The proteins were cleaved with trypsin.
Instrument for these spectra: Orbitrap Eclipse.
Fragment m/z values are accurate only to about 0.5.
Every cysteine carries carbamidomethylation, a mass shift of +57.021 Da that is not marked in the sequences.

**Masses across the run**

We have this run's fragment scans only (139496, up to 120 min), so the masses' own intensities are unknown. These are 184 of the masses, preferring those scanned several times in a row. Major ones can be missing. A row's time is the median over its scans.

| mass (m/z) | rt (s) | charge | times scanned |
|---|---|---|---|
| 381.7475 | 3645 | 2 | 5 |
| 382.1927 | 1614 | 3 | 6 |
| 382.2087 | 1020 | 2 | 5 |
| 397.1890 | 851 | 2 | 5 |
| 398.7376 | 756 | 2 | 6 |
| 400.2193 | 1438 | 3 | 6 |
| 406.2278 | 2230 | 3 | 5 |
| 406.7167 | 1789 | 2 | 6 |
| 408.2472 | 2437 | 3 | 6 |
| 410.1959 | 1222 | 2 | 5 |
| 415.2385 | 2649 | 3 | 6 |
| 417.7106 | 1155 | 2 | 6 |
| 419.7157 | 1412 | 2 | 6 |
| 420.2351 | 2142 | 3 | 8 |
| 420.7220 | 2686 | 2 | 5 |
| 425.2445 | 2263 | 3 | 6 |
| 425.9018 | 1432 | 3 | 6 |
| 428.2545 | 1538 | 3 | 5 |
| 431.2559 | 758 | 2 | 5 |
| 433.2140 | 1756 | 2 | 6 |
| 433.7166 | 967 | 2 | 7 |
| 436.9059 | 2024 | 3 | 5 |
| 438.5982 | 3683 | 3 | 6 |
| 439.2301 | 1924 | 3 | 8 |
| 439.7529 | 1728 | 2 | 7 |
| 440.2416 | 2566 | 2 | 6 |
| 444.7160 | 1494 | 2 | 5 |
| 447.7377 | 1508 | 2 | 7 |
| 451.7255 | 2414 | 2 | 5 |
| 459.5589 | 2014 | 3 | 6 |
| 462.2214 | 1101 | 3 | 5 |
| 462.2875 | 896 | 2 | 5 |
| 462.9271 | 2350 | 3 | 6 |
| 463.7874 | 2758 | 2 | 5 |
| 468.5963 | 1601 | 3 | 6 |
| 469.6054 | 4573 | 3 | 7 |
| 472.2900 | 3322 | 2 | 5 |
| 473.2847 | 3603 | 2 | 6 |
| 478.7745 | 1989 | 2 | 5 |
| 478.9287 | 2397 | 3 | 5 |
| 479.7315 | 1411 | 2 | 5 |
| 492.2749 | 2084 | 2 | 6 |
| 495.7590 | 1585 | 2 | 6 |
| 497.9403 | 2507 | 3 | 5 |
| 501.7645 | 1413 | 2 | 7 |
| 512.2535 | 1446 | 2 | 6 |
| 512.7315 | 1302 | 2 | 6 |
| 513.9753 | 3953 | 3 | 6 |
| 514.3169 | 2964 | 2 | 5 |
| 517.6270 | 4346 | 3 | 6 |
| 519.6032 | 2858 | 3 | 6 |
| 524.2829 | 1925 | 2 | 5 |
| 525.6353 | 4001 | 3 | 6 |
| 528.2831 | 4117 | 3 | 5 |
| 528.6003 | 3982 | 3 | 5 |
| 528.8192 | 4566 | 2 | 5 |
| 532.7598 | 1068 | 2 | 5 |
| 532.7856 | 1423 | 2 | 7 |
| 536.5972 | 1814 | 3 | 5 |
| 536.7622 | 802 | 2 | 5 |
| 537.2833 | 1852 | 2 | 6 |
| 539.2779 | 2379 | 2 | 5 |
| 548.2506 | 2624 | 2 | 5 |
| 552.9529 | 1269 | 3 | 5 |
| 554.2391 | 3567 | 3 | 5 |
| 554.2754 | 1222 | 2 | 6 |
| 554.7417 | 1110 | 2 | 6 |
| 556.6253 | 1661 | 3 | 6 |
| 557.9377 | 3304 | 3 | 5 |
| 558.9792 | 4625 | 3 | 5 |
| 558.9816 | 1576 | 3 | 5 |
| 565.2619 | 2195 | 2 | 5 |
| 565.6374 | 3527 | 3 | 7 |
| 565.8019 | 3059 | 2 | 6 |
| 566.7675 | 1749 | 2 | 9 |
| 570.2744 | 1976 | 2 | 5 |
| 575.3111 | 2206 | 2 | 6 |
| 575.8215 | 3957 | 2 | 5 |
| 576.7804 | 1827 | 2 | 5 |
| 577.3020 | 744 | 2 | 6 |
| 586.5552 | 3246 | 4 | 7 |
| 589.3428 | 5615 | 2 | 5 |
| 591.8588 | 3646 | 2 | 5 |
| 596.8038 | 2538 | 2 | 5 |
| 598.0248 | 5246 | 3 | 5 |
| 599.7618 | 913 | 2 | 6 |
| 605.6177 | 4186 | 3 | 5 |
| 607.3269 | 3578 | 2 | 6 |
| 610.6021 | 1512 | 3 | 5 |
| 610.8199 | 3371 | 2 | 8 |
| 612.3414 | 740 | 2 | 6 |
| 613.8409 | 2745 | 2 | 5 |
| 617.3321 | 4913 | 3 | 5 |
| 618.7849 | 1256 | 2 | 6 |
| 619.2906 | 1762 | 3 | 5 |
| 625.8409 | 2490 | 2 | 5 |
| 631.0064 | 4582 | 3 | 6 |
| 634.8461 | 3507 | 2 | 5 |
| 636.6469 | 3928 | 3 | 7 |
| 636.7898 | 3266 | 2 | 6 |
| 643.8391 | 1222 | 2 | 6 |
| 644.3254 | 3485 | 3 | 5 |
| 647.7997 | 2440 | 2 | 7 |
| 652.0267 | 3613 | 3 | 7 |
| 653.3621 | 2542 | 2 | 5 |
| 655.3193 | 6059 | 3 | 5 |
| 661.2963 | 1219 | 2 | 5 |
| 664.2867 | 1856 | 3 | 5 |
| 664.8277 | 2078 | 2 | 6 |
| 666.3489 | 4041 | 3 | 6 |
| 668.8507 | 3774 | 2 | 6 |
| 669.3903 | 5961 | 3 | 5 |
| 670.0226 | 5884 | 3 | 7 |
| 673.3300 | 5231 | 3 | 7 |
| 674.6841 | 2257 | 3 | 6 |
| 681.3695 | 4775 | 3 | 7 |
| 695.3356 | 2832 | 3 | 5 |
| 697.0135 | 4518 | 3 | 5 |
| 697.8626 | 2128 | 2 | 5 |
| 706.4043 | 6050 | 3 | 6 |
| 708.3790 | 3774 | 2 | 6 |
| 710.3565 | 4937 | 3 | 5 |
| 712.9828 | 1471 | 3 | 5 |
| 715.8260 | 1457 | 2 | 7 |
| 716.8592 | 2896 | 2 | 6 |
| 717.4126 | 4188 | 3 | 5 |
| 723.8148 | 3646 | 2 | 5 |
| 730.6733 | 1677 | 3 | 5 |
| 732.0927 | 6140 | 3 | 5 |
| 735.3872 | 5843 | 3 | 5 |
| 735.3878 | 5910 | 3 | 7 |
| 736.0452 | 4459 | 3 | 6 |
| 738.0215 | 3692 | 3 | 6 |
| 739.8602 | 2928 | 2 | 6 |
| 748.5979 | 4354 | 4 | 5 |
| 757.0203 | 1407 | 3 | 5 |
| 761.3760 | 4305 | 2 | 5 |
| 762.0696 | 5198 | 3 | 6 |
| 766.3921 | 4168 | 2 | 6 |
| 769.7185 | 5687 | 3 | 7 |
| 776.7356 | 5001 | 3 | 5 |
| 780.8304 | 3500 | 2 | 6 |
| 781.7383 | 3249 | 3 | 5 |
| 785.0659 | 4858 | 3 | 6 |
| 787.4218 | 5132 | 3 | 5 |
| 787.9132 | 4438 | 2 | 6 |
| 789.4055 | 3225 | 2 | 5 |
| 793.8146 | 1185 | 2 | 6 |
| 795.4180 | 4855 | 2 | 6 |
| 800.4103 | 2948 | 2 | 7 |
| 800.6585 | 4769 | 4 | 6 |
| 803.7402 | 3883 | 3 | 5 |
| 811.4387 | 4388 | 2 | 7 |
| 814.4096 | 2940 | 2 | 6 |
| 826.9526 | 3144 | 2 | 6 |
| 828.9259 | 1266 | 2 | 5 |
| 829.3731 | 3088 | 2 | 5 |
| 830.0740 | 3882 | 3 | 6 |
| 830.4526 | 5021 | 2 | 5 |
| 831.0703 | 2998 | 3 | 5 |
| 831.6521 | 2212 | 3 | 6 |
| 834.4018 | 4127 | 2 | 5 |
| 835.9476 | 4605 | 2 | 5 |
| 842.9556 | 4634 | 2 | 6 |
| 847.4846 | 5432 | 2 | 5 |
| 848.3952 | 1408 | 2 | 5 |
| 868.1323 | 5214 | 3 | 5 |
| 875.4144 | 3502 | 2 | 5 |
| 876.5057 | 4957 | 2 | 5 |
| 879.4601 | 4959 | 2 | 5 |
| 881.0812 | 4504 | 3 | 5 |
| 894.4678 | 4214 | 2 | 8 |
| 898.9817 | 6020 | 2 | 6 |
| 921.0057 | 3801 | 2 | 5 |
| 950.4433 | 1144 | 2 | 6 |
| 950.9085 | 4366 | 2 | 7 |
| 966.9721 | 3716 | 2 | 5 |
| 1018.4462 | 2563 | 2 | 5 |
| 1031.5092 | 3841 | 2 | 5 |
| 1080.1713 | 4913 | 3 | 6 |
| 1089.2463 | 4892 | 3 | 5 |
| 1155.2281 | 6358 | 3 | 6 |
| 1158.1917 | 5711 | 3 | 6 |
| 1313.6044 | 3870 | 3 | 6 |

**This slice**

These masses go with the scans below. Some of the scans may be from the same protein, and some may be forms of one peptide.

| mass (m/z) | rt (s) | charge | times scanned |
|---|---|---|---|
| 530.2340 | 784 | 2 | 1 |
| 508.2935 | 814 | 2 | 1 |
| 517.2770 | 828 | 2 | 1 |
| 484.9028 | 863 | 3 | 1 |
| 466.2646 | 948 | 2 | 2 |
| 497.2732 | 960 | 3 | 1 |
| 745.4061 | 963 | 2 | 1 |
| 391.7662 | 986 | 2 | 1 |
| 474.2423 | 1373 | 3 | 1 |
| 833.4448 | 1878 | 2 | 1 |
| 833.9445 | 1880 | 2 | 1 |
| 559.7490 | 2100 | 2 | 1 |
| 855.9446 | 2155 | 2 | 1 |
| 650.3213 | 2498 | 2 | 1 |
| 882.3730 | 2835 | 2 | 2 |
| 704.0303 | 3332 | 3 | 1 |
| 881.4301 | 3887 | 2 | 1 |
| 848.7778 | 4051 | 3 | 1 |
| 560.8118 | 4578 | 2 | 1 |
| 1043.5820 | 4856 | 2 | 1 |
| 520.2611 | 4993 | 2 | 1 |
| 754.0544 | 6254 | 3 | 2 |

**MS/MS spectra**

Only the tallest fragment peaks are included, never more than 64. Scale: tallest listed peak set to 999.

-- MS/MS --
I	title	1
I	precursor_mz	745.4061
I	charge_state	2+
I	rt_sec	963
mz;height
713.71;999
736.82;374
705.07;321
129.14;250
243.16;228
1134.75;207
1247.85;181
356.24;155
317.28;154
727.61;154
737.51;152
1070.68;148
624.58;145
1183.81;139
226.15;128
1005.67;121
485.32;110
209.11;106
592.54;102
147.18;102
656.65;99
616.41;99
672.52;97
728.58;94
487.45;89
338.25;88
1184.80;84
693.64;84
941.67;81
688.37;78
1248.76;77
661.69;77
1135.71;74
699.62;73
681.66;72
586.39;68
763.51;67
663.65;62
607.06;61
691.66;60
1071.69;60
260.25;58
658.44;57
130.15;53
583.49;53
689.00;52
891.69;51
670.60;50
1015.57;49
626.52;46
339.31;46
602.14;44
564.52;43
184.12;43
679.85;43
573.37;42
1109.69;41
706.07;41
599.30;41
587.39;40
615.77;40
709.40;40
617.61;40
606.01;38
Best match: NKLENKM[+15.9949]EGIGLK (prob. 99%)
Peak labels:
mz,ion
129.14,y1-H2O
147.18,y1
226.15,b2-NH3
243.16,b2
260.25,y2
317.28,y3
338.25,b3-H2O
356.24,b3
485.32,b4
487.45,y5
599.30,b5
616.41,y6
624.58,y11²⁺
672.52,b12²⁺
688.37,y12²⁺
709.40,b6-H2O
727.61,b6
728.58,b6 13C
736.82,p-H2O²⁺
763.51,y7
891.69,y8
1005.67,y9
1134.75,y10
1135.71,y10 13C
1247.85,y11
1248.76,y11 13C

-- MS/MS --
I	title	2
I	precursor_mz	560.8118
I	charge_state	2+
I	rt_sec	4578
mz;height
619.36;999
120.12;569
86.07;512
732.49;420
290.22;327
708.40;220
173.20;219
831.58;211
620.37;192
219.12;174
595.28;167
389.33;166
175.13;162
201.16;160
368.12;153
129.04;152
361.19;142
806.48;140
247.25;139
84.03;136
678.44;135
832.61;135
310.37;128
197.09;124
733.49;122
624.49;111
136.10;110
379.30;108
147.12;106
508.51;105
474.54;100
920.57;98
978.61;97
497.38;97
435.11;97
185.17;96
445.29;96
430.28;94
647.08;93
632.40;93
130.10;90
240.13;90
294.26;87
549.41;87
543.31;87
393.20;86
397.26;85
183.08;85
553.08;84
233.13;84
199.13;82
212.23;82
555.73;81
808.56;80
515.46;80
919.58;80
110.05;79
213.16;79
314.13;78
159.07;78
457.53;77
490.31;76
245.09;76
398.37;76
Best match: AAFVLPEFAR (prob. 90%)
Peak labels:
mz,ion
86.07,Imm-L/I
120.12,Imm-F
175.13,y1
290.22,b3
310.37,y5²⁺
389.33,b4
393.20,y3
619.36,y5
620.37,y5 13C
732.49,y6
733.49,y6 13C
831.58,y7
832.61,y7 13C
978.61,y8

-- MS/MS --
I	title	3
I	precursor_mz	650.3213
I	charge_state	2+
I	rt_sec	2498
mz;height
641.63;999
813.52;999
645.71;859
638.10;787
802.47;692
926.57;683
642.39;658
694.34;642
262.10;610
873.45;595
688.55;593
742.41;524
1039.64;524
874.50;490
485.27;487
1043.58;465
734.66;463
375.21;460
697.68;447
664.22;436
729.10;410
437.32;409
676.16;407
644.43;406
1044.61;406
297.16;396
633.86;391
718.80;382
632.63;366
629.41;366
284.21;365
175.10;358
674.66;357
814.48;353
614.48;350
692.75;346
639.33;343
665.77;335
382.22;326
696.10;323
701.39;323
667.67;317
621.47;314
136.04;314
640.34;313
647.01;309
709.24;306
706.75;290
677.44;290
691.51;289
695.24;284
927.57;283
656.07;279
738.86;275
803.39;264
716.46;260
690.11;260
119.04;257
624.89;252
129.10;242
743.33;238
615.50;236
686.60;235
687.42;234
Best match: QQGLASYDYVR (prob. 65%); none of these (prob. 35%)
Peak labels:
mz,ion
136.04,Imm-Y
175.10,y1
297.16,b3-NH3
437.32,y3
641.63,p-H2O²⁺
802.47,y6
803.39,y6 13C
873.45,y7
1043.58,y9

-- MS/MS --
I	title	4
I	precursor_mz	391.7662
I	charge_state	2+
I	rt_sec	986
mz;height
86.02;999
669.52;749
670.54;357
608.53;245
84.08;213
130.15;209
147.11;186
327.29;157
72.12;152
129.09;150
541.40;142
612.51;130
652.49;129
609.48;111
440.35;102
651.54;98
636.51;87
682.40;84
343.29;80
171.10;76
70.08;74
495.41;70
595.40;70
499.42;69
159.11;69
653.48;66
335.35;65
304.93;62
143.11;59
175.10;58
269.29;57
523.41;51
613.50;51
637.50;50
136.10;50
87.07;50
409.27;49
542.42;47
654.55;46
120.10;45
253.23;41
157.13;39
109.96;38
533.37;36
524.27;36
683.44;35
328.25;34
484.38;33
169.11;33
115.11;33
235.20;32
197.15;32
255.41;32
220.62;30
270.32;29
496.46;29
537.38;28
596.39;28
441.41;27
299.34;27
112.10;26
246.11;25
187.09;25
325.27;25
Best match: LGLRPVK (prob. 90%)
Peak labels:
mz,ion
70.08,Imm-P
72.12,Imm-V
129.09,y1-H2O
130.15,y1-NH3
143.11,a2
147.11,y1
171.10,b2
325.27,y3-H2O
343.29,y3
440.35,b4
441.41,b4 13C
499.42,y4
537.38,b5
608.53,a6
612.51,y5
613.50,y5 13C
636.51,b6
652.49,y6-NH3
653.48,y6-NH3 13C
669.52,y6
670.54,y6 13C

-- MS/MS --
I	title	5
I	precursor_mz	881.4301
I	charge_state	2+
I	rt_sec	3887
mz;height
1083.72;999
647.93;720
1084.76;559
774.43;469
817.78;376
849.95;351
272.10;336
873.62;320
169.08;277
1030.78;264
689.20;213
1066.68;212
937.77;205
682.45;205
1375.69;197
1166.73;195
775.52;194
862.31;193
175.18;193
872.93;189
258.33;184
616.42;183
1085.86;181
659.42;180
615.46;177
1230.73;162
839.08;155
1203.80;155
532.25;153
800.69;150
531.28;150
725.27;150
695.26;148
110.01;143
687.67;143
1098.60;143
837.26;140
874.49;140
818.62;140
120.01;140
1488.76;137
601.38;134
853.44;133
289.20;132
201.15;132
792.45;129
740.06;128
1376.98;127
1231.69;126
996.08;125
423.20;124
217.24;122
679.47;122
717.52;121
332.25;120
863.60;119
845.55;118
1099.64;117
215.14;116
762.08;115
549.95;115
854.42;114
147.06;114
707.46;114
Best match: AEALM[+15.9949]M[+15.9949]PLVDQLENR (prob. 99%)
Peak labels:
mz,ion
175.18,y1
201.15,b2
272.10,b3
289.20,y2
531.28,y4
532.25,b5
659.42,y5
679.47,b6
774.43,y6
775.52,y6 13C
873.62,y7
874.49,y7 13C
1083.72,y9
1084.76,y9 13C
1230.73,y10

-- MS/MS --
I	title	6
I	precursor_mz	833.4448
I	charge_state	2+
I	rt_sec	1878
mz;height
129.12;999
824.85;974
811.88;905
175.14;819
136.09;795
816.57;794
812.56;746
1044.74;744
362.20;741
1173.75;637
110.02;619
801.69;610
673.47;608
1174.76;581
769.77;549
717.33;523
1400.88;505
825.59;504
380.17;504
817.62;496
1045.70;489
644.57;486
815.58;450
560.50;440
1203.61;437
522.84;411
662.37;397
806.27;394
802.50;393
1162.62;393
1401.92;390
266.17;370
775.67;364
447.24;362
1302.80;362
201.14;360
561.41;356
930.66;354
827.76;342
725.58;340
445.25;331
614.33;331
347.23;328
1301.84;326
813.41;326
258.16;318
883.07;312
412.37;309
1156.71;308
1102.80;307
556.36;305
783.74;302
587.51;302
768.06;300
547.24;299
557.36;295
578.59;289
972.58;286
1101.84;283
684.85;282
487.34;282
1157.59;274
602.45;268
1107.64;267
Best match: DTYIENEKLISGKR (prob. 99%)
Peak labels:
mz,ion
136.09,Imm-Y
175.14,y1
362.20,b3-H2O
380.17,b3
447.24,y4
522.84,y9²⁺
560.50,y5
578.59,y10-H2O²⁺
587.51,y10²⁺
673.47,y6
725.58,y12²⁺
801.69,y7
802.50,y7 13C
824.85,p-H2O²⁺
930.66,y8
1044.74,y9
1045.70,y9 13C
1173.75,y10
1174.76,y10 13C

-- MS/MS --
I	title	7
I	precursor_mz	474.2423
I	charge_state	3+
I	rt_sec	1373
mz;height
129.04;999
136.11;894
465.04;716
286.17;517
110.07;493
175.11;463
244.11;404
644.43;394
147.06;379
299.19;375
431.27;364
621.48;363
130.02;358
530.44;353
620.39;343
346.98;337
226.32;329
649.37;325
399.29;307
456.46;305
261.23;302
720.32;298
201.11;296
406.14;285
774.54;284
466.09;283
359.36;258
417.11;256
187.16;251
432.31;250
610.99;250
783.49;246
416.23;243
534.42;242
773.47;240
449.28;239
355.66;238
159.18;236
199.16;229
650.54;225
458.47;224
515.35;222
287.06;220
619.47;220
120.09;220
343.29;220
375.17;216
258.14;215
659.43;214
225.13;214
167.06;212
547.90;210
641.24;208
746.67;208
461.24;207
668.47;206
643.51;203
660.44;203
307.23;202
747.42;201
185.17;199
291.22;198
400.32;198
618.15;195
Best match: AGPEHPAM[+15.9949]VRPSR (prob. 90%); WFMAAVAWDVPK (prob. 5%)
Peak labels (top candidate):
mz,ion
110.07,Imm-H
129.04,b2
175.11,y1
359.36,y3
399.29,y10³⁺
417.11,y7²⁺
465.04,y8²⁺
515.35,y4

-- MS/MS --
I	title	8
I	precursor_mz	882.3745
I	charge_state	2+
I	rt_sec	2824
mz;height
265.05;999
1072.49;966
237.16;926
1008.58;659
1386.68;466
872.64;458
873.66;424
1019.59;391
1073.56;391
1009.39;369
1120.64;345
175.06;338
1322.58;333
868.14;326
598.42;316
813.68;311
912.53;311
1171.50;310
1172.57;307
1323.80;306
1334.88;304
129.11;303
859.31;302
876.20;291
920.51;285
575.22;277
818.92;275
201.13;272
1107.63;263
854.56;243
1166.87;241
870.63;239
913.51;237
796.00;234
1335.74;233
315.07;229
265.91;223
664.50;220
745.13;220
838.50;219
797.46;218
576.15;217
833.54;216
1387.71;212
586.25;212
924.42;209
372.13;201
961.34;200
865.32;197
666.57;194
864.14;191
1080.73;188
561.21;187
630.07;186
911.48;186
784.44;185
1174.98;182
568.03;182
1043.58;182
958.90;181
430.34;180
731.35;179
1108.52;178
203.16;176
Best match: TYISQVCDDTM[+15.9949]VCR (prob. 99%)
Peak labels:
mz,ion
175.06,y1
237.16,a2
265.05,b2
575.22,b5-H2O
586.25,y9²⁺
664.50,a6 or y5-H2O
797.46,y6
912.53,y7
1072.49,y8
1073.56,y8 13C
1171.50,y9
1386.68,y11
1387.71,y11 13C

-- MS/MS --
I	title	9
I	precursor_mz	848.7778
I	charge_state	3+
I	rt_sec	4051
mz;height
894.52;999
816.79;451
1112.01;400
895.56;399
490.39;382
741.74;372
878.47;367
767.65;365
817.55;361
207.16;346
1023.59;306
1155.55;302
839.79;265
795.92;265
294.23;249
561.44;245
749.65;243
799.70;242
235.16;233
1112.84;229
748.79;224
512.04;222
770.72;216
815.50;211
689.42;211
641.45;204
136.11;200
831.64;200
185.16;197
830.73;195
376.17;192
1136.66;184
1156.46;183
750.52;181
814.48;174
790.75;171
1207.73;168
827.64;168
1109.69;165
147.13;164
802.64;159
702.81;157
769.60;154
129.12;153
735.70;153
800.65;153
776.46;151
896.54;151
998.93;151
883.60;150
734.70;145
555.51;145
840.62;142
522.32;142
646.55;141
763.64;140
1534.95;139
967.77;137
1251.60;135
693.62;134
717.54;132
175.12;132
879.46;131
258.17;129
Best match: not identified

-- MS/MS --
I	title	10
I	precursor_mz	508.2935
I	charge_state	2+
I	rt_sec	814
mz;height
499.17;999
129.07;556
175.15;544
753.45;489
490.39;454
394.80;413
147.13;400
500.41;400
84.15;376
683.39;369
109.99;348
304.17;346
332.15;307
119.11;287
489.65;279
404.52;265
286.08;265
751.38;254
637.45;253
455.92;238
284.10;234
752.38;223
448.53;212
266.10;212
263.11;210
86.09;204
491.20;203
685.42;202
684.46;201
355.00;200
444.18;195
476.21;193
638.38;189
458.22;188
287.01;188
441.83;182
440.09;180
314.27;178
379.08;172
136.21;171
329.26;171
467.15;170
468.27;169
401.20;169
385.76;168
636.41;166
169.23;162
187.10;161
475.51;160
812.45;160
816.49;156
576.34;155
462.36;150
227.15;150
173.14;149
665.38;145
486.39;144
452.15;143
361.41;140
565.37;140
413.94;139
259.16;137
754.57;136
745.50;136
Best match: LLEVISGER (prob. 40%); LLEVLSGER (prob. 10%); none of these (prob. 50%)
Peak labels (top candidate):
mz,ion
175.15,y1
227.15,b2
304.17,y2
499.17,p-H2O²⁺
637.45,b6-H2O

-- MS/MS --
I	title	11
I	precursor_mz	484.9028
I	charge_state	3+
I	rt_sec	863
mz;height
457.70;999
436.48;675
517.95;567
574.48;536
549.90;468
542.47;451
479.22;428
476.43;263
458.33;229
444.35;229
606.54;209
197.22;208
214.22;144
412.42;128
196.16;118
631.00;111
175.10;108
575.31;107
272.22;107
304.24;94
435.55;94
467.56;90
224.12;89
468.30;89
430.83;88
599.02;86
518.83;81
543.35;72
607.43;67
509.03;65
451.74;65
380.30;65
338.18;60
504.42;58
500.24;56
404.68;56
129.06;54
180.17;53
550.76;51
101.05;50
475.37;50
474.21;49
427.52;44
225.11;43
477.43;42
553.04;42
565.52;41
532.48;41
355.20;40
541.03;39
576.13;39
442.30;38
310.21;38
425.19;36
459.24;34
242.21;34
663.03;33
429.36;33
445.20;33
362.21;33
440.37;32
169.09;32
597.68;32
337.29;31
Best match: QLIM[+15.9949]QSEM[+15.9949]RER (prob. 99%)
Peak labels:
mz,ion
101.05,a1
175.10,y1
214.22,a2
224.12,b2-H2O
242.21,b2
304.24,y2
355.20,b3
412.42,y6²⁺
476.43,y7²⁺
479.22,p-H2O³⁺
549.90,y8²⁺
606.54,y9²⁺
631.00,b10-H2O²⁺

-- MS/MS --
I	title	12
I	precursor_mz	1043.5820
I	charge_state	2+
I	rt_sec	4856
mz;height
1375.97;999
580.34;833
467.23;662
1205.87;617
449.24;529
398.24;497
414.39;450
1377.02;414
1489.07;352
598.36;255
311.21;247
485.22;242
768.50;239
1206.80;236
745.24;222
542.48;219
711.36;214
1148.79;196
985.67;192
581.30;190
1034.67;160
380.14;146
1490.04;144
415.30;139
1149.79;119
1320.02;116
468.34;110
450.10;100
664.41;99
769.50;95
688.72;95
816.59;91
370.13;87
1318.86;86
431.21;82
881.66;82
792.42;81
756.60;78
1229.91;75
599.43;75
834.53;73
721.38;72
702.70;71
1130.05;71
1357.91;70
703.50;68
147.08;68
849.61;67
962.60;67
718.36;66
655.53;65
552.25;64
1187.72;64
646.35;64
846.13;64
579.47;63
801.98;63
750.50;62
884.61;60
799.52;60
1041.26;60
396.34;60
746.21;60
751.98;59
Best match: KPVLCIGPTGTGKTLTISDK (prob. 45%); KPVCLIGPTGTGKTLTISDK (prob. 5%); none of these (prob. 50%)
Peak labels (top candidate):
mz,ion
147.08,y1
580.34,b5-H2O
598.36,b5
599.43,b5 13C
655.53,b13²⁺
688.72,y14²⁺
711.36,b6
745.24,y15²⁺
750.50,b7-H2O
768.50,b7
769.50,b7 13C
881.66,y17²⁺
962.60,y9
1034.67,p-H2O²⁺
1318.86,y13
1357.91,y14-H2O
1375.97,y14
1377.02,y14 13C
1489.07,y15
1490.04,y15 13C

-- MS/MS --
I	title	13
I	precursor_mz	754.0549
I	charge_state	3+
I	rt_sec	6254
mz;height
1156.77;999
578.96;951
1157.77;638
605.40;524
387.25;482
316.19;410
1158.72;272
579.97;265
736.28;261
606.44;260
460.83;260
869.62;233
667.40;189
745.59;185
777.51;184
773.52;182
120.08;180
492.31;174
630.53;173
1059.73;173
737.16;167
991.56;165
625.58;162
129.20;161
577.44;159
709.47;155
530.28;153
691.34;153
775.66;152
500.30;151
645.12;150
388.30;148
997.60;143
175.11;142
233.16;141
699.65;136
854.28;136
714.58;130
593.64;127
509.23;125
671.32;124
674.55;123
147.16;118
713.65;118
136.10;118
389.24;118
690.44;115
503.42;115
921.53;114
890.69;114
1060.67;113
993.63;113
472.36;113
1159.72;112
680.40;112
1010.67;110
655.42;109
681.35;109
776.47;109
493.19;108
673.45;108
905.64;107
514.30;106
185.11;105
Best match: ICM[+15.9949]AIPAM[+15.9949]AIPPLIMDTLEK (prob. 99%)
Peak labels:
mz,ion
129.20,y1-H2O
147.16,y1
387.25,b7²⁺
472.36,y4-H2O
492.31,b4
578.96,y10²⁺
605.40,y5 or b5
671.32,y12²⁺
773.52,b7
991.56,b9
1059.73,y9
1060.67,y9 13C
1156.77,y10
1157.77,y10 13C

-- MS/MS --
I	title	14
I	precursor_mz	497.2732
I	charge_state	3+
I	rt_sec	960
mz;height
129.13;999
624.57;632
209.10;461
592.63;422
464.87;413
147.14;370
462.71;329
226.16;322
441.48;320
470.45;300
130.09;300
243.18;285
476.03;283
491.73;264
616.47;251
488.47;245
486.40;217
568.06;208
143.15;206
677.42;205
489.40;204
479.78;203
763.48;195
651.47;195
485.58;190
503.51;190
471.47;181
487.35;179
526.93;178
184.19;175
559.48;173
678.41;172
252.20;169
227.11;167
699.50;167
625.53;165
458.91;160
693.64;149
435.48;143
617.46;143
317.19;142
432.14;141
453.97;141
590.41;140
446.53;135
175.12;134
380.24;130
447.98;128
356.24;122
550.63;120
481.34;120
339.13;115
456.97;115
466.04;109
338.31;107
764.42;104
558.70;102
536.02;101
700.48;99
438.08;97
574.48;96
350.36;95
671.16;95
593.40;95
The same neutral mass as scan 1, in a different charge state and at about the same time. Recurring here: scan 1's b3, y1, y3, y5, y6, y7 and y11²⁺.
Best match: NKLENKM[+15.9949]EGIGLK (prob. 99%)
Peak labels:
mz,ion
129.13,y1-H2O
147.14,y1
226.16,b2-NH3
317.19,y3
338.31,b3-H2O
356.24,b3
446.53,y8²⁺
487.35,y5
503.51,y9²⁺
568.06,y10²⁺
616.47,y6
624.57,y11²⁺
763.48,y7
764.42,y7 13C

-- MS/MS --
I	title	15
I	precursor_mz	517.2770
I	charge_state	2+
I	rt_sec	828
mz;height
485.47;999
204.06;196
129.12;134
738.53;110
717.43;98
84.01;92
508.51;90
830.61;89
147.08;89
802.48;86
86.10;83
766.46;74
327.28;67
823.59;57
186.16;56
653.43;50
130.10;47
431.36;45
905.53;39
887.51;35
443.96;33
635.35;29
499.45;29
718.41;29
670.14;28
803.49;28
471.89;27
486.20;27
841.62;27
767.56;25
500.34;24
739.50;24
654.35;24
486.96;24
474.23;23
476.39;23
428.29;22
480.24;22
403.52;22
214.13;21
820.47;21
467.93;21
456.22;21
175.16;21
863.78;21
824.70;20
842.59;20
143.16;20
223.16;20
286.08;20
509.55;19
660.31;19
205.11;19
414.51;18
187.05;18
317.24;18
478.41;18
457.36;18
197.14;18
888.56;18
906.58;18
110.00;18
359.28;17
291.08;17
Best match: GRELM[+15.9949]GGIGK (prob. 99%)
Peak labels:
mz,ion
86.10,Imm-L/I
129.12,y1-H2O
147.08,y1
204.06,y2
214.13,b2
428.29,a4
431.36,y5
456.22,b4
508.51,p-H2O²⁺
717.43,b7
718.41,b7 13C
802.48,y8-H2O or a8
820.47,y8
830.61,b8
887.51,b9
888.56,b9 13C

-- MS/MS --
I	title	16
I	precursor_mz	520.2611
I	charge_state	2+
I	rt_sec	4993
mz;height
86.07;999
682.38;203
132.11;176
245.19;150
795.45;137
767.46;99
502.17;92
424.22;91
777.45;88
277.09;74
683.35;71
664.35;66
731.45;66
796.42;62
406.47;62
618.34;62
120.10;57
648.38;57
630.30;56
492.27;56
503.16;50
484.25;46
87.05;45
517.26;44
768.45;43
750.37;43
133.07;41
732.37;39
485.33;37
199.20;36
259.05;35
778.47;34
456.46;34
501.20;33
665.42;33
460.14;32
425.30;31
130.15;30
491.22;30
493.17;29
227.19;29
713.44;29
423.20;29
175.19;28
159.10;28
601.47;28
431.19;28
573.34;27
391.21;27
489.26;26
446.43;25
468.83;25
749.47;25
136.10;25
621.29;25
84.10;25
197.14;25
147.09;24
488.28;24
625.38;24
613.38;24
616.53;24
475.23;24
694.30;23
Best match: M[+15.9949]EFSGGGLLL (prob. 80%); none of these (prob. 20%)
Peak labels:
mz,ion
86.07,Imm-L/I
132.11,y1
227.19,y2-H2O
245.19,y2
259.05,b2-H2O
277.09,b2
424.22,b3
425.30,b3 13C
625.38,b6
664.35,b7-H2O
665.42,b7-H2O 13C
682.38,b7
683.35,b7 13C
767.46,a8
777.45,b8-H2O
778.47,b8-H2O 13C
795.45,b8
796.42,b8 13C

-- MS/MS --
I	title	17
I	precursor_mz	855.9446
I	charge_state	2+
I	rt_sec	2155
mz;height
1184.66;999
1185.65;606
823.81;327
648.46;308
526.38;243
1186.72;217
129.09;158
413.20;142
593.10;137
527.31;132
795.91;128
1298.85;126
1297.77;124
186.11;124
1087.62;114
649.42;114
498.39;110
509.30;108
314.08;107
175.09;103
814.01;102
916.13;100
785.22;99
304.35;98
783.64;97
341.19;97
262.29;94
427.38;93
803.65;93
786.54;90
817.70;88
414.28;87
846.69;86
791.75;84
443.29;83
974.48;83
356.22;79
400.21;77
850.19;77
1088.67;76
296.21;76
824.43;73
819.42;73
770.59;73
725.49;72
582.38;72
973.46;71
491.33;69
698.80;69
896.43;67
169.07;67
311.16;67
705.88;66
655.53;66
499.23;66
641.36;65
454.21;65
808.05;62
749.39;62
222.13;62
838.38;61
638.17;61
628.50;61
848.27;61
Best match: GKQVLPGGPLDGTGEER as its M+1 isotope (prob. 90%)
Peak labels:
mz,ion
169.07,b2-NH3
175.09,y1
186.11,b2
296.21,b3-H2O
304.35,y2
314.08,b3
413.20,b4
498.39,a5
509.30,b5-NH3
526.38,b5
593.10,y12²⁺
648.46,y6
649.42,y6 13C
846.69,p-H2O²⁺
973.46,y9
1087.62,y11
1088.67,y11 13C
1184.66,y12
1185.65,y12 13C
1297.77,y13
1298.85,y13 13C

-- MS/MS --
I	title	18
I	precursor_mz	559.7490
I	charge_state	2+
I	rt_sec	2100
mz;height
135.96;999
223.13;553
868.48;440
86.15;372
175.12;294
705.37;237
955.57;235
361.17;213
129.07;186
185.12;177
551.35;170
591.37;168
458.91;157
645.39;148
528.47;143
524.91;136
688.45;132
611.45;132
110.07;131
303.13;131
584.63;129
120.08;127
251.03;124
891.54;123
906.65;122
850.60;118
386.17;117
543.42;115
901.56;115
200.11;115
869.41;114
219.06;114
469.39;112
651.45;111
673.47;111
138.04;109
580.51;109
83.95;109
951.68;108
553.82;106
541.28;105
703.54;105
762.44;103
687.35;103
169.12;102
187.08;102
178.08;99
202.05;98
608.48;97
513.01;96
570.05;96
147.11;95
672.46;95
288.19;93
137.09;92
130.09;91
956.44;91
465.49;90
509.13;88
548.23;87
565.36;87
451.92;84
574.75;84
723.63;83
Best match: YSYNTEWR (prob. 95%)
Peak labels:
mz,ion
175.12,y1
223.13,a2
251.03,b2
361.17,y2
386.17,a3
591.37,y4
705.37,y5
868.48,y6
869.41,y6 13C
955.57,y7
956.44,y7 13C

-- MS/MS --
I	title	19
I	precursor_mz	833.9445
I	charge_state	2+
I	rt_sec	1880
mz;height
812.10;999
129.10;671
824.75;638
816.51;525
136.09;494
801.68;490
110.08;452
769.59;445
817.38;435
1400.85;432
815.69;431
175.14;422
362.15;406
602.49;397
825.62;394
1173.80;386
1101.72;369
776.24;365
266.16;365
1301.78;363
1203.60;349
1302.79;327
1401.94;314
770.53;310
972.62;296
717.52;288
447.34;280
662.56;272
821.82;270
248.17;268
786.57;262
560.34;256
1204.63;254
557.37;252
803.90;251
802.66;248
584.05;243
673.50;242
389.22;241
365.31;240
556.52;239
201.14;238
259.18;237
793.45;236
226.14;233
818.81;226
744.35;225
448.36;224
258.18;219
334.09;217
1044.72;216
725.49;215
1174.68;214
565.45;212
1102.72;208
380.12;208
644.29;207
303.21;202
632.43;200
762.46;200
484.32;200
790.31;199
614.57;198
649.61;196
Best match: DTYIENEKLISGKR as its M+1 isotope (prob. 99%)
Peak labels:
mz,ion
136.09,Imm-Y
175.14,y1
303.21,y2
362.15,b3-H2O
380.12,b3
447.34,y4
560.34,y5
644.29,y11²⁺
673.50,y6
725.49,y12²⁺
776.24,y13²⁺
801.68,y7
802.66,y7 13C
824.75,p-H2O²⁺
1044.72,y9
1173.80,y10
1174.68,y10 13C

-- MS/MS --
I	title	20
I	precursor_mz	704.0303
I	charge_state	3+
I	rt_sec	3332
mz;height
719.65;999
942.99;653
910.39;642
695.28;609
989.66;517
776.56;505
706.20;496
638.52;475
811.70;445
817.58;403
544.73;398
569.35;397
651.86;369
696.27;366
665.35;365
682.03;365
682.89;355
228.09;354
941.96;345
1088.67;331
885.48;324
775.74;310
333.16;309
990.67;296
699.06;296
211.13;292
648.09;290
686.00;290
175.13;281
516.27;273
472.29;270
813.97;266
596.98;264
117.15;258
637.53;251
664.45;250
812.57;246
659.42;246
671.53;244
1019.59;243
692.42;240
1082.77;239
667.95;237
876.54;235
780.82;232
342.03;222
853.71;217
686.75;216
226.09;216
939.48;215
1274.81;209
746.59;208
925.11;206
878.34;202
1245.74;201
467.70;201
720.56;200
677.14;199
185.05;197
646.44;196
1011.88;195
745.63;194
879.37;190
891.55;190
Best match: VQNM[+15.9949]ALYADVGGKQFPVTR (prob. 99%)
Peak labels:
mz,ion
175.13,y1
211.13,b2-NH3
228.09,b2
342.03,b3
472.29,y4
544.73,y10²⁺
719.65,y13²⁺
746.59,b14²⁺
775.74,y14²⁺
811.70,y15²⁺
941.96,y17²⁺
989.66,y9
990.67,y9 13C
1088.67,y10
1274.81,y12

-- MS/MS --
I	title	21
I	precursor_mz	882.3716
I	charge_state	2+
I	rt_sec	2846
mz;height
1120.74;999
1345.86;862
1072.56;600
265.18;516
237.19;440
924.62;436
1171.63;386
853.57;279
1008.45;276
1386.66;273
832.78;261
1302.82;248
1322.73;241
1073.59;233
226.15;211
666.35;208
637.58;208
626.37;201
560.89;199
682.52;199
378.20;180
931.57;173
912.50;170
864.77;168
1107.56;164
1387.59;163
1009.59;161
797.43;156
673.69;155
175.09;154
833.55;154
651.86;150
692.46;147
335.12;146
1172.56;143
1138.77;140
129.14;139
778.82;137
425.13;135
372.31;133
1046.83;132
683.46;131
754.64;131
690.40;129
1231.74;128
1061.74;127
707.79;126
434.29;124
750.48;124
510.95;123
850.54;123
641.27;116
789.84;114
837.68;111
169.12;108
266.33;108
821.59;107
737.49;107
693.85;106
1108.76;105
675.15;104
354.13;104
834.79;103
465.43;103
The same precursor as scan 8 and at about the same time. Recurring here: scan 8's b2, y1, y6, y7, y8, y9 and y11.
Best match: TYISQVCDDTM[+15.9949]VCR (prob. 99%)
Peak labels:
mz,ion
175.09,y1
237.19,a2
265.18,b2
335.12,y2
378.20,b3
434.29,y3
465.43,b4
682.52,y5
692.46,b6
693.85,y11²⁺
750.48,y12²⁺
797.43,y6
912.50,y7
1072.56,y8
1073.59,y8 13C
1171.63,y9
1172.56,y9 13C
1386.66,y11
1387.59,y11 13C

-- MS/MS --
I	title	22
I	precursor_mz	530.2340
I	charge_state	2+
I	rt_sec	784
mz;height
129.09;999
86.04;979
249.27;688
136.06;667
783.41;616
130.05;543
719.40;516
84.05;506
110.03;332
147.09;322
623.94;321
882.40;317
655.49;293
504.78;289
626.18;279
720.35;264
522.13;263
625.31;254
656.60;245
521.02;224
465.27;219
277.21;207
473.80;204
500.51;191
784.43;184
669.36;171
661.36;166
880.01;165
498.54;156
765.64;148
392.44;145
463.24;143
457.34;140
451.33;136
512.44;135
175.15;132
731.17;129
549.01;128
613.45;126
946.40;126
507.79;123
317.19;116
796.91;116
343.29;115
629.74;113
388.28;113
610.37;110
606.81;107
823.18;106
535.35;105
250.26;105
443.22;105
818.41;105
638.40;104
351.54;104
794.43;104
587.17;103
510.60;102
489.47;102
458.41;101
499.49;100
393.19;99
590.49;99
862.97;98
Best match: IYNM[+15.9949]EM[+15.9949]AR (prob. 99%)
Peak labels:
mz,ion
136.06,Imm-Y
175.15,y1
249.27,a2
277.21,b2
392.44,y6²⁺
473.80,y7²⁺
522.13,y4
669.36,y5
783.41,y6
784.43,y6 13C
946.40,y7

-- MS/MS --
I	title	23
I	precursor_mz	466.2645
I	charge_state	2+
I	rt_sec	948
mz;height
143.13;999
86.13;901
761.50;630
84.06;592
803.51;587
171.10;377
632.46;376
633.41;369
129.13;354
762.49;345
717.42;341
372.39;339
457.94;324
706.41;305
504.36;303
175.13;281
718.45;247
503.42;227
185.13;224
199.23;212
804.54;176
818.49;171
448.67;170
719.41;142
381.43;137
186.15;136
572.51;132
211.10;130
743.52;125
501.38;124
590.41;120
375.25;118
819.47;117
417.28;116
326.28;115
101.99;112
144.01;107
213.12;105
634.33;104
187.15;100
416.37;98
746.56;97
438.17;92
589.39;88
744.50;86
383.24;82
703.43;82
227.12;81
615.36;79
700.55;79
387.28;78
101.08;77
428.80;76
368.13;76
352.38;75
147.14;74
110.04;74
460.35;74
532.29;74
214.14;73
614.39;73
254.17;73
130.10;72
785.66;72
Best match: GIEESLRK (prob. 90%)
Peak labels:
mz,ion
86.13,Imm-L/I
129.13,y1-H2O
143.13,a2
147.14,y1
171.10,b2
381.43,y6²⁺
416.37,y3
428.80,y7-H2O²⁺
438.17,y7²⁺
503.42,y4
614.39,y5-H2O
615.36,y5-NH3
632.46,y5
743.52,y6-H2O
761.50,y6
762.49,y6 13C
785.66,b7

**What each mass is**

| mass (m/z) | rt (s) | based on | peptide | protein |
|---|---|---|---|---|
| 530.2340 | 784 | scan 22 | IYNM[+15.9949]EM[+15.9949]AR | - |
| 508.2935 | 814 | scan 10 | LLEVISGER (only a guess) | - |
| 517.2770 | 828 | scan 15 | GRELM[+15.9949]GGIGK | - |
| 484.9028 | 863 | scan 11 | QLIM[+15.9949]QSEM[+15.9949]RER | - |
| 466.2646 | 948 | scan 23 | GIEESLRK | - |
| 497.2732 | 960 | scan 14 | NKLENKM[+15.9949]EGIGLK | - |
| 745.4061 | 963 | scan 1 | NKLENKM[+15.9949]EGIGLK | - |
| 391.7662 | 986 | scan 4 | LGLRPVK | - |
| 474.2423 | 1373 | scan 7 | AGPEHPAM[+15.9949]VRPSR | - |
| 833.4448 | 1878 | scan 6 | DTYIENEKLISGKR | - |
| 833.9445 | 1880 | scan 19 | DTYIENEKLISGKR as its M+1 isotope | - |
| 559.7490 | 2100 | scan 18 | YSYNTEWR | - |
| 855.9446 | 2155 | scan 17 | GKQVLPGGPLDGTGEER as its M+1 isotope | Putative histone lysine methyltransferase, SET (A0A7J6KBY1) |
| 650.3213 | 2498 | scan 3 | QQGLASYDYVR (uncertain) | - |
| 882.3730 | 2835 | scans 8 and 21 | TYISQVCDDTM[+15.9949]VCR | - |
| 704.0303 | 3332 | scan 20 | VQNM[+15.9949]ALYADVGGKQFPVTR | - |
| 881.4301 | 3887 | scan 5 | AEALM[+15.9949]M[+15.9949]PLVDQLENR | - |
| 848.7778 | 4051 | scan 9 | unknown | - |
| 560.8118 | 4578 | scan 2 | AAFVLPEFAR | - |
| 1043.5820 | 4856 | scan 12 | KPVLCIGPTGTGKTLTISDK (only a guess) | - |
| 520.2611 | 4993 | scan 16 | M[+15.9949]EFSGGGLLL (uncertain) | - |
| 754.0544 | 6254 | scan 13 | ICM[+15.9949]AIPAM[+15.9949]AIPPLIMDTLEK | - |